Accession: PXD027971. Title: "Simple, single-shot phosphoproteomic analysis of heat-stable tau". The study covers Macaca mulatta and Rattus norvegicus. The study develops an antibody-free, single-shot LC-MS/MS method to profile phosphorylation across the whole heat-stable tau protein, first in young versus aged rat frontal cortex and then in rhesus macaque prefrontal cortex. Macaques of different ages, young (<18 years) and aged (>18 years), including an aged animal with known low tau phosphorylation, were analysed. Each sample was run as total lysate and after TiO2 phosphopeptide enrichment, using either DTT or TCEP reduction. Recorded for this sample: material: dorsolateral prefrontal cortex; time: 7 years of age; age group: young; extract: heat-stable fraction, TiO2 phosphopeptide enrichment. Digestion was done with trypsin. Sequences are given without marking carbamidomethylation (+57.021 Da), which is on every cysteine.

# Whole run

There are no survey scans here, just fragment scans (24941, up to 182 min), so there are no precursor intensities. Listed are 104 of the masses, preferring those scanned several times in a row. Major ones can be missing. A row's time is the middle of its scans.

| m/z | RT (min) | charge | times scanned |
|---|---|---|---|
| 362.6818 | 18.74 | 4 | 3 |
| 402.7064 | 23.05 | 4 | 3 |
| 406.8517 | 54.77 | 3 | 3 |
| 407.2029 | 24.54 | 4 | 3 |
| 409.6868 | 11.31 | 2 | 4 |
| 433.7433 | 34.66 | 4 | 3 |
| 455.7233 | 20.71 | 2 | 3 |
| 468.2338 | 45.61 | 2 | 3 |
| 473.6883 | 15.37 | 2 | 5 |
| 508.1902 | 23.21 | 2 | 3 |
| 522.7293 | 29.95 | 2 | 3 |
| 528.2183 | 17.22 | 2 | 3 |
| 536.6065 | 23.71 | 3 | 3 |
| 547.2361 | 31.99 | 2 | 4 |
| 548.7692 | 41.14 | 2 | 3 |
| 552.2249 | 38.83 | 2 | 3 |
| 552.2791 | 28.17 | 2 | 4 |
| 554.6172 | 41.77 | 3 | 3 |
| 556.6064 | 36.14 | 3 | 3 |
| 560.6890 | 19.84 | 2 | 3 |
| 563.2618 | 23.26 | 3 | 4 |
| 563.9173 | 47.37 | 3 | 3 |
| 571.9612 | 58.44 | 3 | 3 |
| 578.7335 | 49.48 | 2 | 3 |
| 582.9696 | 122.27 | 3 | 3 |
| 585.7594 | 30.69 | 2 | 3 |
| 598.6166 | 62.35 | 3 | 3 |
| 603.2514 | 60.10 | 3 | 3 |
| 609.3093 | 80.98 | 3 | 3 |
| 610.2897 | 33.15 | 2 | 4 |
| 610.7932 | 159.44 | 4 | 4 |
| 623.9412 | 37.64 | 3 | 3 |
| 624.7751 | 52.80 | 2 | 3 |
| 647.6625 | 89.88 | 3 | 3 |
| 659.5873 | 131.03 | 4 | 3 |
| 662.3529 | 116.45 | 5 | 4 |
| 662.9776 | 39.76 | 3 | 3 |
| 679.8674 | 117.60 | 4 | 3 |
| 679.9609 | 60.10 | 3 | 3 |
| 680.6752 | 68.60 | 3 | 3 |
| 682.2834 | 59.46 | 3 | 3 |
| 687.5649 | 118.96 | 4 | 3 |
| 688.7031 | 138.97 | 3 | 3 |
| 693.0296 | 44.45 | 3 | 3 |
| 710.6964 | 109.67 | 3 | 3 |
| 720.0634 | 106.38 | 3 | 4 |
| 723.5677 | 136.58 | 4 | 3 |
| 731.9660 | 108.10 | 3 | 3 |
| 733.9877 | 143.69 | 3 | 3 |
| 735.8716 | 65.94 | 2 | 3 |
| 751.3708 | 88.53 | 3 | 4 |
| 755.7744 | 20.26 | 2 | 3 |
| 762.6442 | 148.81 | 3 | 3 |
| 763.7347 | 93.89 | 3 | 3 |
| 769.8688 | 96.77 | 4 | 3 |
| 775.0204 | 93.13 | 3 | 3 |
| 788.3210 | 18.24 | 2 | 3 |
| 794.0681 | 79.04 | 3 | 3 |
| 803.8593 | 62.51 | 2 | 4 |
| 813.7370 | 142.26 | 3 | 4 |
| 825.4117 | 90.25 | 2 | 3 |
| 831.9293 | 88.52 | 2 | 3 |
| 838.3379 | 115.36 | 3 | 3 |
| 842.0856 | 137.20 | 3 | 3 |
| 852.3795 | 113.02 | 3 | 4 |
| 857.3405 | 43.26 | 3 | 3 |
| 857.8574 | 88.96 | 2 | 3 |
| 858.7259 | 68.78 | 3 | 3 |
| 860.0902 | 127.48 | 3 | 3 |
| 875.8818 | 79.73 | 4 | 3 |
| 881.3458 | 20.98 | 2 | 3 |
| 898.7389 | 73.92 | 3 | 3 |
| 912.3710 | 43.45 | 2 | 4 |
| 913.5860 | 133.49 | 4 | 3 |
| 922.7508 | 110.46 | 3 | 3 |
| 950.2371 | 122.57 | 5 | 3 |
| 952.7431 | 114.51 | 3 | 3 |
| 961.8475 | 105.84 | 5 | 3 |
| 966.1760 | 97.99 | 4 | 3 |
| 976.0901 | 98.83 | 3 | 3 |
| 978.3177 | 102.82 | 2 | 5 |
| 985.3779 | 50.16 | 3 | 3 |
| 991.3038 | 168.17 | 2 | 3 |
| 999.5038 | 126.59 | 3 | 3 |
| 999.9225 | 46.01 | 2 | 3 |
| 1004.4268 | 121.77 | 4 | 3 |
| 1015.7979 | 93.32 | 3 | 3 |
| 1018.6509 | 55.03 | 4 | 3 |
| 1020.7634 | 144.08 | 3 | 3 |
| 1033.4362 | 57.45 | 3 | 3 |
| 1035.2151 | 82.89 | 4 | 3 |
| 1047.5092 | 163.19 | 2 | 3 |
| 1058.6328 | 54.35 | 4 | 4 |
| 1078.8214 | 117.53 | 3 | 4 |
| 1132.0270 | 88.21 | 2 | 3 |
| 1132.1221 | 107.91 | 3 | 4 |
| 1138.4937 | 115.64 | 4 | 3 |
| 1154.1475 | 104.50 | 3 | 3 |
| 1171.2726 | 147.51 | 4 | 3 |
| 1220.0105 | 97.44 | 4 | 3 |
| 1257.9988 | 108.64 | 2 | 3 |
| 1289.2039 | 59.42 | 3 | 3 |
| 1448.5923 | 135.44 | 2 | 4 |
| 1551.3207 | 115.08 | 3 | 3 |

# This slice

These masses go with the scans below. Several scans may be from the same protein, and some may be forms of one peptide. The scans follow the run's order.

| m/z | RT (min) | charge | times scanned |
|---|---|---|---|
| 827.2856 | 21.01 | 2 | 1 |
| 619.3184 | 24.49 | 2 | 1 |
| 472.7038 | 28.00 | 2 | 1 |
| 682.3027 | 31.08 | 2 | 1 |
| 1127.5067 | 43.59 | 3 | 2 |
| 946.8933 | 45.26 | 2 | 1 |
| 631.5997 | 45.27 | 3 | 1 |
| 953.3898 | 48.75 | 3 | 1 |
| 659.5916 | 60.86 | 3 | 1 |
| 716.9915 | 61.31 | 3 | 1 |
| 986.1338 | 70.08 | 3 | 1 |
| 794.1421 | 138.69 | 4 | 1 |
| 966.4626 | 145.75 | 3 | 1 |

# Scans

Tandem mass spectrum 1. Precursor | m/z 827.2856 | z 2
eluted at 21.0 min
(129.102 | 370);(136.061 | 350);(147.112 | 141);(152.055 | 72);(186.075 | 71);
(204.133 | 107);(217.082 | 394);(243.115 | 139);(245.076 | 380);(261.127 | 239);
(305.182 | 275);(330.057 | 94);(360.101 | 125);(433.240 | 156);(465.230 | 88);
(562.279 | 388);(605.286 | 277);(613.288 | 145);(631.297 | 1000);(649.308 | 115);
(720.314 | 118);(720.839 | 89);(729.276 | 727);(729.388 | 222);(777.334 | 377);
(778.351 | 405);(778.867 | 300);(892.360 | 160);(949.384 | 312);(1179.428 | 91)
Possible identities:
  DEDDDDGDGDGDGATGK, 99%
Marked peaks: 217.082 -> a2; 245.076 -> b2; 777.334 -> y9; 129.102 -> y1-H2O; 949.384 -> y11; 605.286 -> y7; 305.182 -> y3; 892.360 -> y10; 433.240 -> y5; 147.112 -> y1; 360.101 -> b3; 720.314 -> y8; 204.133 -> y2; 1179.428 -> y13

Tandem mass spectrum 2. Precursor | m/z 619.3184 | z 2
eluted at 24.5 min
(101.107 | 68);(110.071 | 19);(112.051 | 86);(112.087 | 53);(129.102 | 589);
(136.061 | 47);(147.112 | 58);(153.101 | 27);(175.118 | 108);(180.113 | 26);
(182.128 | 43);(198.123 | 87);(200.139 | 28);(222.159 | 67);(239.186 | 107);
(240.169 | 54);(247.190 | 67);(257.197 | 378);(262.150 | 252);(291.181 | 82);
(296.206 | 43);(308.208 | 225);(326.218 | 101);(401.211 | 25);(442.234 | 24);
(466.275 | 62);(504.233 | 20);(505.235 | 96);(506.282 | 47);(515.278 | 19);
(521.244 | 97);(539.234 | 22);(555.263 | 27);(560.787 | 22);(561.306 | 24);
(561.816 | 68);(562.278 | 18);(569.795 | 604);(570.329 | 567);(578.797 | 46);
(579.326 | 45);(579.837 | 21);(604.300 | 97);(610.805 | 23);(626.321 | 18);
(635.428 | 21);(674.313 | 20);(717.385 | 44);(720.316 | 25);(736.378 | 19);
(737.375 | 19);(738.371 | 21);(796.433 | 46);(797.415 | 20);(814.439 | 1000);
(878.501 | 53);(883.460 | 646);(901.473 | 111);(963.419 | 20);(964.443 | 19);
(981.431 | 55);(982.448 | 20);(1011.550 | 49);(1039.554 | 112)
Possible identities:
  KKS[Phospho]PIVNESR, 99%
Marked peaks: 814.439 -> y7; 883.460 -> y8-H3PO4; 570.329 -> precursor-H3PO4 2+; 257.197 -> b2; 262.150 -> y2; 175.118 -> y1; 239.186 -> b2-H2O; 326.218 -> b3-H3PO4; 521.244 -> b4; 604.300 -> y5; 505.235 -> y4; 101.107 -> a1; 981.431 -> y8; 240.169 -> b2-NH3; 878.501 -> b8-H3PO4; 112.087 -> immonium R-NH3; 1011.550 -> y9-H3PO4; 506.282 -> y9-H3PO4 2+; 796.433 -> y7-H2O; 717.385 -> y6; 555.263 -> y9 2+; 442.234 -> y8-H3PO4 2+; 610.805 -> precursor-NH3 2+; 635.428 -> b6-H3PO4; 797.415 -> y7-NH3; 963.419 -> y8-H2O

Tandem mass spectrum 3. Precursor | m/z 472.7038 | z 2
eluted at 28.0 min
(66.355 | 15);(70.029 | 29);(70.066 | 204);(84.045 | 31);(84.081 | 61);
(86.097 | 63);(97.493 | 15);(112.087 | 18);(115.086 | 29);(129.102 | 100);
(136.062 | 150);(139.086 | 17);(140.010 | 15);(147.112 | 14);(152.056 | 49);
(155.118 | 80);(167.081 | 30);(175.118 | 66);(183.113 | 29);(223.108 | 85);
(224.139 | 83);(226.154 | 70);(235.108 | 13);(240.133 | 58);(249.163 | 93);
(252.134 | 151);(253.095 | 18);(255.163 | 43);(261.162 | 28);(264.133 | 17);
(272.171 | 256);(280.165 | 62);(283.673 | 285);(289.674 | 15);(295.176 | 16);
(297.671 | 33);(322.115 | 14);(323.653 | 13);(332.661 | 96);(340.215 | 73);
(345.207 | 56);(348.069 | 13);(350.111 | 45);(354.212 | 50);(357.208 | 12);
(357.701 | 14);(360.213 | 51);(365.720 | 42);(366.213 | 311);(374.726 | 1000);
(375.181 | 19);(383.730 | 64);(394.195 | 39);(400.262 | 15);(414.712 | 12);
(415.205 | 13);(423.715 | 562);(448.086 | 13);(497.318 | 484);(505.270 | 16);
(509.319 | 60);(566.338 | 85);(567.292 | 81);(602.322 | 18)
Possible identities:
  S[Phospho]LS[Phospho]PKPR, 95%
Marked peaks: 423.715 -> precursor-H3PO4 2+; 497.318 -> y4; 283.673 -> y5-H3PO4 2+; 272.171 -> y2; 70.066 -> immonium P; 332.661 -> y5 2+; 249.163 -> y4 2+; 566.338 -> y5-H3PO4; 340.215 -> y6-H3PO4 2+; 226.154 -> int PK; 175.118 -> y1; 86.097 -> immonium L/I; 84.081 -> immonium K-NH3; 350.111 -> b3-H3PO4; 183.113 -> b2-H3PO4; 112.087 -> immonium R-NH3; 253.095 -> a2; 140.010 -> a1; 400.262 -> y3; 323.653 -> y5-H2O 2+; 448.086 -> b3

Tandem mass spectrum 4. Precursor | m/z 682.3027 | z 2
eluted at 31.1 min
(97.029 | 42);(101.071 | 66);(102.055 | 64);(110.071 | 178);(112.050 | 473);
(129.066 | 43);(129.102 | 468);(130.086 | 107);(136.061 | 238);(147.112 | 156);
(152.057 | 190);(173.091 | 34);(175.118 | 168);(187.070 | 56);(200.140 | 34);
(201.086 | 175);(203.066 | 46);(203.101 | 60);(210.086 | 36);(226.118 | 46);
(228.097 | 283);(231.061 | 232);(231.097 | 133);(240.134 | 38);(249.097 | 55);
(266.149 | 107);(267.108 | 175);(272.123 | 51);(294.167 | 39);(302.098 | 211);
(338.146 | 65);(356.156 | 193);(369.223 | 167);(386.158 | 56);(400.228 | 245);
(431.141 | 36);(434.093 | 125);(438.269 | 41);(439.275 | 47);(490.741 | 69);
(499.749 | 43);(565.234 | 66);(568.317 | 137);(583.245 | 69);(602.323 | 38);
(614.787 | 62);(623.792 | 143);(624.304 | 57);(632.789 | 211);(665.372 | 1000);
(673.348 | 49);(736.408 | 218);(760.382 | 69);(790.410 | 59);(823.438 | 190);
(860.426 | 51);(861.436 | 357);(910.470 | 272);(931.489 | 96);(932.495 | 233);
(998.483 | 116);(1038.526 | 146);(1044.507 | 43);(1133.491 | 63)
Possible identities:
  S[Phospho]SAQSSAPPAPGAR, 60%
  SS[Phospho]AQSSAPPAPGAR, 40%
Marked peaks (top candidate): 665.372 -> y7; 228.097 -> b3-H3PO4; 910.470 -> y10; 400.228 -> y4; 736.408 -> y8; 356.156 -> b4-H3PO4; 823.438 -> y9; 175.118 -> y1; 1038.526 -> y11; 568.317 -> y6; 266.149 -> int APP; 101.071 -> immonium Q; 226.118 -> int APG

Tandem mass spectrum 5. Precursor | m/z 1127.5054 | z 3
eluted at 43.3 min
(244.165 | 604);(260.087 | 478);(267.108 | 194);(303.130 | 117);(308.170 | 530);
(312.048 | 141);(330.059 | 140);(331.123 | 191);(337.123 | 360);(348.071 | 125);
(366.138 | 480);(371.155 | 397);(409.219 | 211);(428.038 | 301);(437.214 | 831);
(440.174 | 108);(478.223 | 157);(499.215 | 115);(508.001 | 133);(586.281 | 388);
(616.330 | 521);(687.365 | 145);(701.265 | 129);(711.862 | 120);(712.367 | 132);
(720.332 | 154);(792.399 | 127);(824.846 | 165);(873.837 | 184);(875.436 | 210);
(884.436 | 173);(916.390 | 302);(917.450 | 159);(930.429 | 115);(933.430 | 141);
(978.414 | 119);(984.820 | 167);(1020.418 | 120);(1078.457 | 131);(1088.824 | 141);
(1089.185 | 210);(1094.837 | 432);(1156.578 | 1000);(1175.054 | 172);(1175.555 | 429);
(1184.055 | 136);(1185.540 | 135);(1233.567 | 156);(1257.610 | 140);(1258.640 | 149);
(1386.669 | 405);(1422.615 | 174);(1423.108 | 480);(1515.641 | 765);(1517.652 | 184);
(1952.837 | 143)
Possible identities:
  SDGAPASDSKPGSSEAAPSS[Phospho]KETPAATEAPSSTPK, 60%
  SDGAPASDSKPGSSEAAPS[Phospho]SKETPAATEAPSSTPK, 30%
Marked peaks (top candidate): 1156.578 -> y12; 1515.641 -> b17; 244.165 -> y2; 616.330 -> y6; 1423.108 -> b30-NH3 2+; 260.087 -> b3; 1094.837 -> precursor-H3PO4 3+; 1386.669 -> y14; 371.155 -> int PASD; 586.281 -> int PASDSK; 916.390 -> b10; 331.123 -> b4; 1422.615 -> b30-H2O 2+; 884.436 -> y18-H3PO4 2+; 917.450 -> y9; 687.365 -> y7; 933.430 -> y18 2+; 1257.610 -> y13; 1184.055 -> y25-H3PO4 2+; 701.265 -> b8; 792.399 -> y16-H3PO4 2+; 303.130 -> a4; 499.215 -> b6

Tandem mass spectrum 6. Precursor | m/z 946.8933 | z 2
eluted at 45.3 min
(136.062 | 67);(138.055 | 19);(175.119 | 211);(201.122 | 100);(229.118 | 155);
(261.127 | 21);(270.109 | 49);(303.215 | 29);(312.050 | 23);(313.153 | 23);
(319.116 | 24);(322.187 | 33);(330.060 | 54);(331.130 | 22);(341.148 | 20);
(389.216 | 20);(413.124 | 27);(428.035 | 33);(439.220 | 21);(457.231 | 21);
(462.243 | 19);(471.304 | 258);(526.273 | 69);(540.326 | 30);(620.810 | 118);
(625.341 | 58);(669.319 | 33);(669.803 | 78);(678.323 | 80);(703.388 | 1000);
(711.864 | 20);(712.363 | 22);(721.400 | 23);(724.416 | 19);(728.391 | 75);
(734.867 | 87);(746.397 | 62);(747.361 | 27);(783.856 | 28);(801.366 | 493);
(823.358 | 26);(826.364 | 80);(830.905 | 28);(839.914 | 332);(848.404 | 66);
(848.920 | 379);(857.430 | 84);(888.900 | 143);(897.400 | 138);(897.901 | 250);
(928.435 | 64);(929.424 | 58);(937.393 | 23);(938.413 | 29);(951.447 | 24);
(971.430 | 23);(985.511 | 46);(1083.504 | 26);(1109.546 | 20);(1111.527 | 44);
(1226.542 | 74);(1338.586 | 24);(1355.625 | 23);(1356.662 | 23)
Possible identities:
  EVIDAS[Phospho]DKEGMS[Phospho]PAKR, 99%
Marked peaks: 471.304 -> y4; 897.901 -> precursor-H3PO4 2+; 175.119 -> y1; 229.118 -> b2; 201.122 -> a2; 857.430 -> y8-H3PO4; 826.364 -> y7; 669.803 -> y12-H3PO4 2+; 728.391 -> y7-H3PO4; 540.326 -> y5-H3PO4; 303.215 -> y2; 783.856 -> y14-H3PO4 2+; 1083.504 -> y9; 1338.586 -> y12-H3PO4; 937.393 -> y8-H2O; 439.220 -> b4-H2O; 457.231 -> b4

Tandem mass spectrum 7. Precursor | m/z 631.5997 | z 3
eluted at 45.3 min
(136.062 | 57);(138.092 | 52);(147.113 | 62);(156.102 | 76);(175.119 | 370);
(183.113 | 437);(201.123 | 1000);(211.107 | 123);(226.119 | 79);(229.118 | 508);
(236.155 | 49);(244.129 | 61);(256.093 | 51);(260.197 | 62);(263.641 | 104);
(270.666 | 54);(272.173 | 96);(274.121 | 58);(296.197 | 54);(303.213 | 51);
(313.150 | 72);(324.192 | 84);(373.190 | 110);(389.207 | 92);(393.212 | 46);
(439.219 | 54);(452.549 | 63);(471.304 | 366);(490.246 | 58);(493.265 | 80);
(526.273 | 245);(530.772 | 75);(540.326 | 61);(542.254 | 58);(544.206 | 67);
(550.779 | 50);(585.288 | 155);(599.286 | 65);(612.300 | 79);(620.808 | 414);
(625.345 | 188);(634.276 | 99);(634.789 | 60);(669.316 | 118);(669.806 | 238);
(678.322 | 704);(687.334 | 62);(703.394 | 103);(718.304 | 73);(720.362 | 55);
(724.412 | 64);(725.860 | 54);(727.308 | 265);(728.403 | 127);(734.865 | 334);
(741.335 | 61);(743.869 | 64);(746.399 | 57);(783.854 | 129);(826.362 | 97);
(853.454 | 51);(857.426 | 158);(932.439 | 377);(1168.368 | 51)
The same neutral mass as scan 6, in a different charge state and at about the same time. Shared peaks include scan 6's b2, y1, y2, y4 and y7.
Possible identities:
  EVIDAS[Phospho]DKEGMS[Phospho]PAKR, 99%
Marked peaks: 201.123 -> a2; 229.118 -> b2; 175.119 -> y1; 471.304 -> y4; 727.308 -> y13-H3PO4 2+; 857.426 -> y8-H3PO4; 783.854 -> y14-H3PO4 2+; 211.107 -> b2-H2O; 634.276 -> y11-H3PO4 2+; 826.362 -> y7; 324.192 -> b3-H2O; 493.265 -> y9-H3PO4 2+; 244.129 -> int DK; 540.326 -> y5-H3PO4; 542.254 -> y9 2+; 270.666 -> y5-H3PO4 2+; 439.219 -> b4-H2O; 303.213 -> y2; 550.779 -> y10-H3PO4 2+; 236.155 -> y4 2+

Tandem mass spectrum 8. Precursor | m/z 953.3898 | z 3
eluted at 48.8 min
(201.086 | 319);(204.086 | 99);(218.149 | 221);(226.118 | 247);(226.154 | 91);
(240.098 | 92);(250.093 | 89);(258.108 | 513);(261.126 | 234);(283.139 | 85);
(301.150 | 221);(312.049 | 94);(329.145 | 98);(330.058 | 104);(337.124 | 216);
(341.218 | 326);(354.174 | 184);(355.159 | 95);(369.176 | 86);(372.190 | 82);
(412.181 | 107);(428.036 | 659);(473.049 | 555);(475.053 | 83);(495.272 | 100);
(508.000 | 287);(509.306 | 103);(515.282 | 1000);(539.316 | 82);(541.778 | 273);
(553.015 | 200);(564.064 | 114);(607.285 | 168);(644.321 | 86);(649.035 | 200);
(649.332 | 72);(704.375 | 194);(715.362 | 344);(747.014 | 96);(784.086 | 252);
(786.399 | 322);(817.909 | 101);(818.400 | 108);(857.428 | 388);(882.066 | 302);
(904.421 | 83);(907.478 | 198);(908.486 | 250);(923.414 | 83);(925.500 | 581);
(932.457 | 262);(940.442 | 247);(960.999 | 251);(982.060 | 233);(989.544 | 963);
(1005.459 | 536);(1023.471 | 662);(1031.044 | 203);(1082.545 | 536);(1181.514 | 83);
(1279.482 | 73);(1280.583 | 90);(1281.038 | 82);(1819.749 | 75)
Possible identities:
  AEGAATEEEGT[Phospho]PKES[Phospho]EPQAAAEPAEAK, 55%
  AEGAAT[Phospho]EEEGTPKES[Phospho]EPQAAAEPAEAK, 30%
  AEGAAT[Phospho]EEEGT[Phospho]PKESEPQAAAEPAEAK, 5%
Marked peaks (top candidate): 515.282 -> y5; 1082.545 -> y11; 258.108 -> b3; 857.428 -> y9; 715.362 -> y7; 786.399 -> y8; 201.086 -> b2; 541.778 -> y11 2+; 218.149 -> y2; 301.150 -> a4; 817.909 -> y16-H3PO4 2+; 329.145 -> b4; 355.159 -> int EPQ; 240.098 -> b3-H2O; 369.176 -> int AAEP; 644.321 -> y6

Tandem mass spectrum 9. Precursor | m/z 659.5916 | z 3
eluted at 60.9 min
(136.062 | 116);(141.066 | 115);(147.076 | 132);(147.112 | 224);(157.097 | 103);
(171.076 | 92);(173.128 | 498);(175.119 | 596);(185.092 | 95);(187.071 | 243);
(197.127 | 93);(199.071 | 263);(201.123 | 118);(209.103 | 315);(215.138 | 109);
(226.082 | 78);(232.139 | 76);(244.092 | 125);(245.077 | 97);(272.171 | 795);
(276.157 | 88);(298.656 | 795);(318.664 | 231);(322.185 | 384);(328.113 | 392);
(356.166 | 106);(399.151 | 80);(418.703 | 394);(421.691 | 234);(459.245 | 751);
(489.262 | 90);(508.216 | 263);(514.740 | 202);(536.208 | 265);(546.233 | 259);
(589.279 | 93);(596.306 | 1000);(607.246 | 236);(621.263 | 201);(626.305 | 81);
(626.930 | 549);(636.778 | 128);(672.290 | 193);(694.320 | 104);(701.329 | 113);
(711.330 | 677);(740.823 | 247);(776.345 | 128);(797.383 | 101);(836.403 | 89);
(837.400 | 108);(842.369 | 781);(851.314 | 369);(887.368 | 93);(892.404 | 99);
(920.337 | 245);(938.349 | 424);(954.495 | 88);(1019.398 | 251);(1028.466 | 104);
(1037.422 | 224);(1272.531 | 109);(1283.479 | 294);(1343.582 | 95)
Possible identities:
  S[Phospho]EEAHAEDSVMDHHFR, 99%
Marked peaks: 596.306 -> y4; 298.656 -> y4 2+; 842.369 -> y6; 459.245 -> y3; 711.330 -> y5; 175.119 -> y1; 626.930 -> precursor-H3PO4 3+; 938.349 -> b9-H3PO4; 328.113 -> b3-H3PO4; 322.185 -> y2; 851.314 -> b8-H3PO4; 209.103 -> int AH; 1283.479 -> b12-H3PO4; 536.208 -> b5-H3PO4; 199.071 -> b2-H3PO4; 740.823 -> y12 2+; 607.246 -> b6-H3PO4; 421.691 -> y6 2+; 1037.422 -> b10-H3PO4; 514.740 -> y8 2+; 672.290 -> y11 2+; 636.778 -> y10 2+; 776.345 -> y13 2+; 1272.531 -> y10; 356.166 -> y5 2+; 1028.466 -> y8; 245.077 -> int ED; 1343.582 -> y11; 399.151 -> b4-H3PO4

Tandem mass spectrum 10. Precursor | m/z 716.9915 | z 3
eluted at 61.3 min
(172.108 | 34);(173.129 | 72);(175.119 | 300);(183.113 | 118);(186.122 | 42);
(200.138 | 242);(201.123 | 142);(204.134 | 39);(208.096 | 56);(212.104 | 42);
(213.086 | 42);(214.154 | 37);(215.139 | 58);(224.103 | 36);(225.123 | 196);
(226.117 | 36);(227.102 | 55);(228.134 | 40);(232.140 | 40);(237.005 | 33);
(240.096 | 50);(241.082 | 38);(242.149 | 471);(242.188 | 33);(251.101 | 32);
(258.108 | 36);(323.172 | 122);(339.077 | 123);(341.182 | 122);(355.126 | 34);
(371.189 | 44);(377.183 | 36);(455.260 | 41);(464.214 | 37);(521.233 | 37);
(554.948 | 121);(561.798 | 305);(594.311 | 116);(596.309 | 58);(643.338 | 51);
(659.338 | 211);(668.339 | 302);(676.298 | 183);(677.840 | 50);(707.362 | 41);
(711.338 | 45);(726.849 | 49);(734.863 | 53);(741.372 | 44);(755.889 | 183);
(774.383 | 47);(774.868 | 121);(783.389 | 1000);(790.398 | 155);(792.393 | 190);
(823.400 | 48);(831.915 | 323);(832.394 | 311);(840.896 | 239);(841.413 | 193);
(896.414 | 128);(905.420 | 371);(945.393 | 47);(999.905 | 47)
Possible identities:
  LQEDPNYS[Phospho]PQRFPNAHR, 99%
Marked peaks: 783.389 -> y13-H3PO4 2+; 242.149 -> b2; 905.420 -> y15-H3PO4 2+; 832.394 -> y13 2+; 561.798 -> y9 2+; 175.119 -> y1; 840.896 -> y14-H3PO4 2+; 225.123 -> b2-NH3; 594.311 -> y5; 596.309 -> y10-H3PO4 2+; 734.863 -> y12-H3PO4 2+; 677.840 -> y11-H3PO4 2+; 240.096 -> int QE-H2O; 945.393 -> y15-H2O 2+; 371.189 -> b3; 741.372 -> y6; 212.104 -> int PN; 213.086 -> int DP; 214.154 -> a2; 258.108 -> int QE; 226.117 -> int PQ

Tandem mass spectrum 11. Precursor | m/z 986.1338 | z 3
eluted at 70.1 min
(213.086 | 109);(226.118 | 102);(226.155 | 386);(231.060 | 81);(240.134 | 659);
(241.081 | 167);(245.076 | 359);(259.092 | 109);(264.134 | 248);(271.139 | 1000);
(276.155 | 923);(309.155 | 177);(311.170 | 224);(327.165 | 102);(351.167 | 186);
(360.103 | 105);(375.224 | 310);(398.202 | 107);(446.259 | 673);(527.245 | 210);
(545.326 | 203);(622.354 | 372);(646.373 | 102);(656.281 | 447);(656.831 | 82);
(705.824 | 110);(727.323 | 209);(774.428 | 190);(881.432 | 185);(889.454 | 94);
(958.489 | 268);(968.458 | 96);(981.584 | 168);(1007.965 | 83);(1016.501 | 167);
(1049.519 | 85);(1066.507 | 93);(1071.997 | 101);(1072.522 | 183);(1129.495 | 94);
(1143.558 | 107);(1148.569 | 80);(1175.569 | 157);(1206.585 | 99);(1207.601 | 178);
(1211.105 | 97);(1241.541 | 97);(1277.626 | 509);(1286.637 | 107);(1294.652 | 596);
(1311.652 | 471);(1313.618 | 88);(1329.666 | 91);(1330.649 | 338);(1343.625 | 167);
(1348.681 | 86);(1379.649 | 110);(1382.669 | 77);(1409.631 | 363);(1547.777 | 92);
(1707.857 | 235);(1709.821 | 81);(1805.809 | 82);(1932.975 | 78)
Possible identities:
  AQAPAASAEEPKPVEAPAANS[Phospho]DQTVAVKE, 99%
Marked peaks: 271.139 -> b3; 276.155 -> y2; 446.259 -> y4; 240.134 -> int APA; 1294.652 -> y26-H3PO4 2+; 1311.652 -> y13-H3PO4; 226.155 -> int PK; 622.354 -> int PKPVEA; 1409.631 -> y13; 1330.649 -> b14-NH3; 375.224 -> y3; 958.489 -> y9-H3PO4; 1707.857 -> y17-H3PO4; 311.170 -> int APAA; 527.245 -> int PAASAE; 545.326 -> y5; 774.428 -> y7; 351.167 -> b4-NH3; 1072.522 -> y10-H3PO4; 1343.625 -> y26 2+; 241.081 -> int EE-H2O; 259.092 -> int EE; 1143.558 -> y11-H3PO4; 398.202 -> int PAASA; 327.165 -> int PAAS; 646.373 -> y6; 1071.997 -> y20-NH3 2+; 1241.541 -> y11; 889.454 -> y8; 1547.777 -> b16; 1329.666 -> b14-H2O; 1805.809 -> y17; 1932.975 -> y19-H3PO4; 1382.669 -> y14-H3PO4

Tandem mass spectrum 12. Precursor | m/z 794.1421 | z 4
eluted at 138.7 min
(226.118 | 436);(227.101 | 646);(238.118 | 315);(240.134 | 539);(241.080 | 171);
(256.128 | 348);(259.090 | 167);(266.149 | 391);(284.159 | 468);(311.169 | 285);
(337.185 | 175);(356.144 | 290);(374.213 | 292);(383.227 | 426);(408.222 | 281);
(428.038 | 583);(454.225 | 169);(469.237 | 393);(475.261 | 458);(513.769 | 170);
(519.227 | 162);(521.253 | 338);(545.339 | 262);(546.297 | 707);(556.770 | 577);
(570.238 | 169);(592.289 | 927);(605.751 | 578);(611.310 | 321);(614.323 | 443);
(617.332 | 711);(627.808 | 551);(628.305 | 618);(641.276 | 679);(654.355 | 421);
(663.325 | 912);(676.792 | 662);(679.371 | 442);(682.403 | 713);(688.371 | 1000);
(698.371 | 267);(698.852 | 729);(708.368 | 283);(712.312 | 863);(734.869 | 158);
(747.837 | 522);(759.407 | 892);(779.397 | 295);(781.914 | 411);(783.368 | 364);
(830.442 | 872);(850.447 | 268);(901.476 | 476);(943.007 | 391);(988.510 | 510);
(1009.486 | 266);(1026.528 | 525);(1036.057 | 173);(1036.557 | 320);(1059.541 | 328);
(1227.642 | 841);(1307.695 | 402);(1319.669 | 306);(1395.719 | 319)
Possible identities:
  S[Phospho]PPGPPEPSAAAAAAAAAAAAPAPAASAAAAAATAGAR, 55%
  SPPGPPEPS[Phospho]AAAAAAAAAAAAPAPAASAAAAAATAGAR, 35%
Marked peaks (top candidate): 688.371 -> y8; 759.407 -> y9; 830.442 -> y10; 1227.642 -> y15; 617.332 -> y7; 546.297 -> y6; 240.134 -> int AAP; 988.510 -> y12; 901.476 -> y11; 475.261 -> y5; 614.323 -> y15 2+; 469.237 -> int PSAAAA; 266.149 -> int PAP; 256.128 -> int PSA; 1059.541 -> y13; 1395.719 -> y17; 238.118 -> int PSA-H2O; 374.213 -> y4; 311.169 -> int AAAP; 408.222 -> int PAPAA; 698.371 -> y17 2+; 337.185 -> int APAP

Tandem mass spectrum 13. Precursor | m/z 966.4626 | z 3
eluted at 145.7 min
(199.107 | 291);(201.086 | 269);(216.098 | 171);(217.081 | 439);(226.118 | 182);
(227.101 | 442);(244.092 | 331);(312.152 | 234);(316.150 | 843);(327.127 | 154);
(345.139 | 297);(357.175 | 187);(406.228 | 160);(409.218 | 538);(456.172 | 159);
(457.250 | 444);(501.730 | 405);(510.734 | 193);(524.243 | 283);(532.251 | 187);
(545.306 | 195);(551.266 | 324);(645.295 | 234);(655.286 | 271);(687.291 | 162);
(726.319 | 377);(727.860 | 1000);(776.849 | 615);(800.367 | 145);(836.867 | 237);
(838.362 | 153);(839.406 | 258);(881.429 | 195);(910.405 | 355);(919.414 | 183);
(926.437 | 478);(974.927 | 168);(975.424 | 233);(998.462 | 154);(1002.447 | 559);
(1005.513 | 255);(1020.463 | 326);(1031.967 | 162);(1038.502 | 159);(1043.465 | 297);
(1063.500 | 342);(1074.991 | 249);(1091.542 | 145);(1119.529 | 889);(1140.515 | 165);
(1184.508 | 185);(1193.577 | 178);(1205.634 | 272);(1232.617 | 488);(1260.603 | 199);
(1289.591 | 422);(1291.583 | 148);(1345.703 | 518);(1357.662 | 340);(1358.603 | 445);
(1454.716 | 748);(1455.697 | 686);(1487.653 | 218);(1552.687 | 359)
Possible identities:
  PPPPGEESQTVILPPGWQSYLS[Phospho]PQGR, 55%
  PPPPGEESQTVILPPGWQS[Phospho]YLSPQGR, 35%
Marked peaks (top candidate): 727.860 -> y13-H3PO4 2+; 1119.529 -> b11; 1454.716 -> y13-H3PO4; 776.849 -> y13 2+; 1002.447 -> b10-H2O; 1345.703 -> b13; 1232.617 -> b12; 457.250 -> y4; 1552.687 -> y13; 1357.662 -> y12-H3PO4; 1020.463 -> b10; 345.139 -> int ESQ; 1260.603 -> y11-H3PO4; 881.429 -> y15-NH3 2+; 919.414 -> b9; 327.127 -> int ESQ-H2O; 1091.542 -> a11

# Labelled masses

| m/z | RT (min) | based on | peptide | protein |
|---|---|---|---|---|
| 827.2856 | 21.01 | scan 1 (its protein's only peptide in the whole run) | DEDDDDGDGDGDGATGK | METAP2 (rests on one peptide) |
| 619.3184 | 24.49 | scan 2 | KKS[Phospho]PIVNESR | PRP4K |
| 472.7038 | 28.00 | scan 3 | S[Phospho]LS[Phospho]PKPR | PRP4K |
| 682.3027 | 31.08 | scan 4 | S[Phospho]SAQSSAPPAPGAR (site uncertain) | MAP6D1 |
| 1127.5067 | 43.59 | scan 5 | SDGAPASDSKPGSSEAAPSS[Phospho]KETPAATEAPSSTPK (site uncertain) | BASP1 |
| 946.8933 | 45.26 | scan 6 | EVIDAS[Phospho]DKEGMS[Phospho]PAKR | PRP4K |
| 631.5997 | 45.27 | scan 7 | EVIDAS[Phospho]DKEGMS[Phospho]PAKR | PRP4K |
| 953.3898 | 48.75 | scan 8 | AEGAATEEEGT[Phospho]PKES[Phospho]EPQAAAEPAEAK (site uncertain) | BASP1 |
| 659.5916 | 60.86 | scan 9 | S[Phospho]EEAHAEDSVMDHHFR | Hyaluronan/mRNA-binding protein domain-containing protein (G7MHJ1) |
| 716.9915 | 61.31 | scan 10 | LQEDPNYS[Phospho]PQRFPNAHR | Bag6 |
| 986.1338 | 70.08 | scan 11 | AQAPAASAEEPKPVEAPAANS[Phospho]DQTVAVKE | BASP1 |
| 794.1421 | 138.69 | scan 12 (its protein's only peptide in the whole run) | S[Phospho]PPGPPEPSAAAAAAAAAAAAPAPAASAAAAAATAGAR (site uncertain) | GUCY1A2 (rests on one peptide) |
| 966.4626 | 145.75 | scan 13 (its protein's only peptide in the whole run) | PPPPGEESQTVILPPGWQSYLS[Phospho]PQGR (site uncertain) | Growth arrest-specific protein 7 (G7NIR5) (rests on one peptide) |

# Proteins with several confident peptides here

- Scans 2, 3, 6 and 7: 3 peptides of Serine/threonine-protein kinase PRP4 homolog (PRP4K, H9G1E3). These scans cover residues 82-97, 275-284 and 354-360 of its 1007 residues.
- Scans 5, 8 and 11: 3 peptides of Brain abundant membrane attached signal protein 1 (BASP1, H9ERL9). These scans cover residues 26-52 and 164-227 of its 227 residues.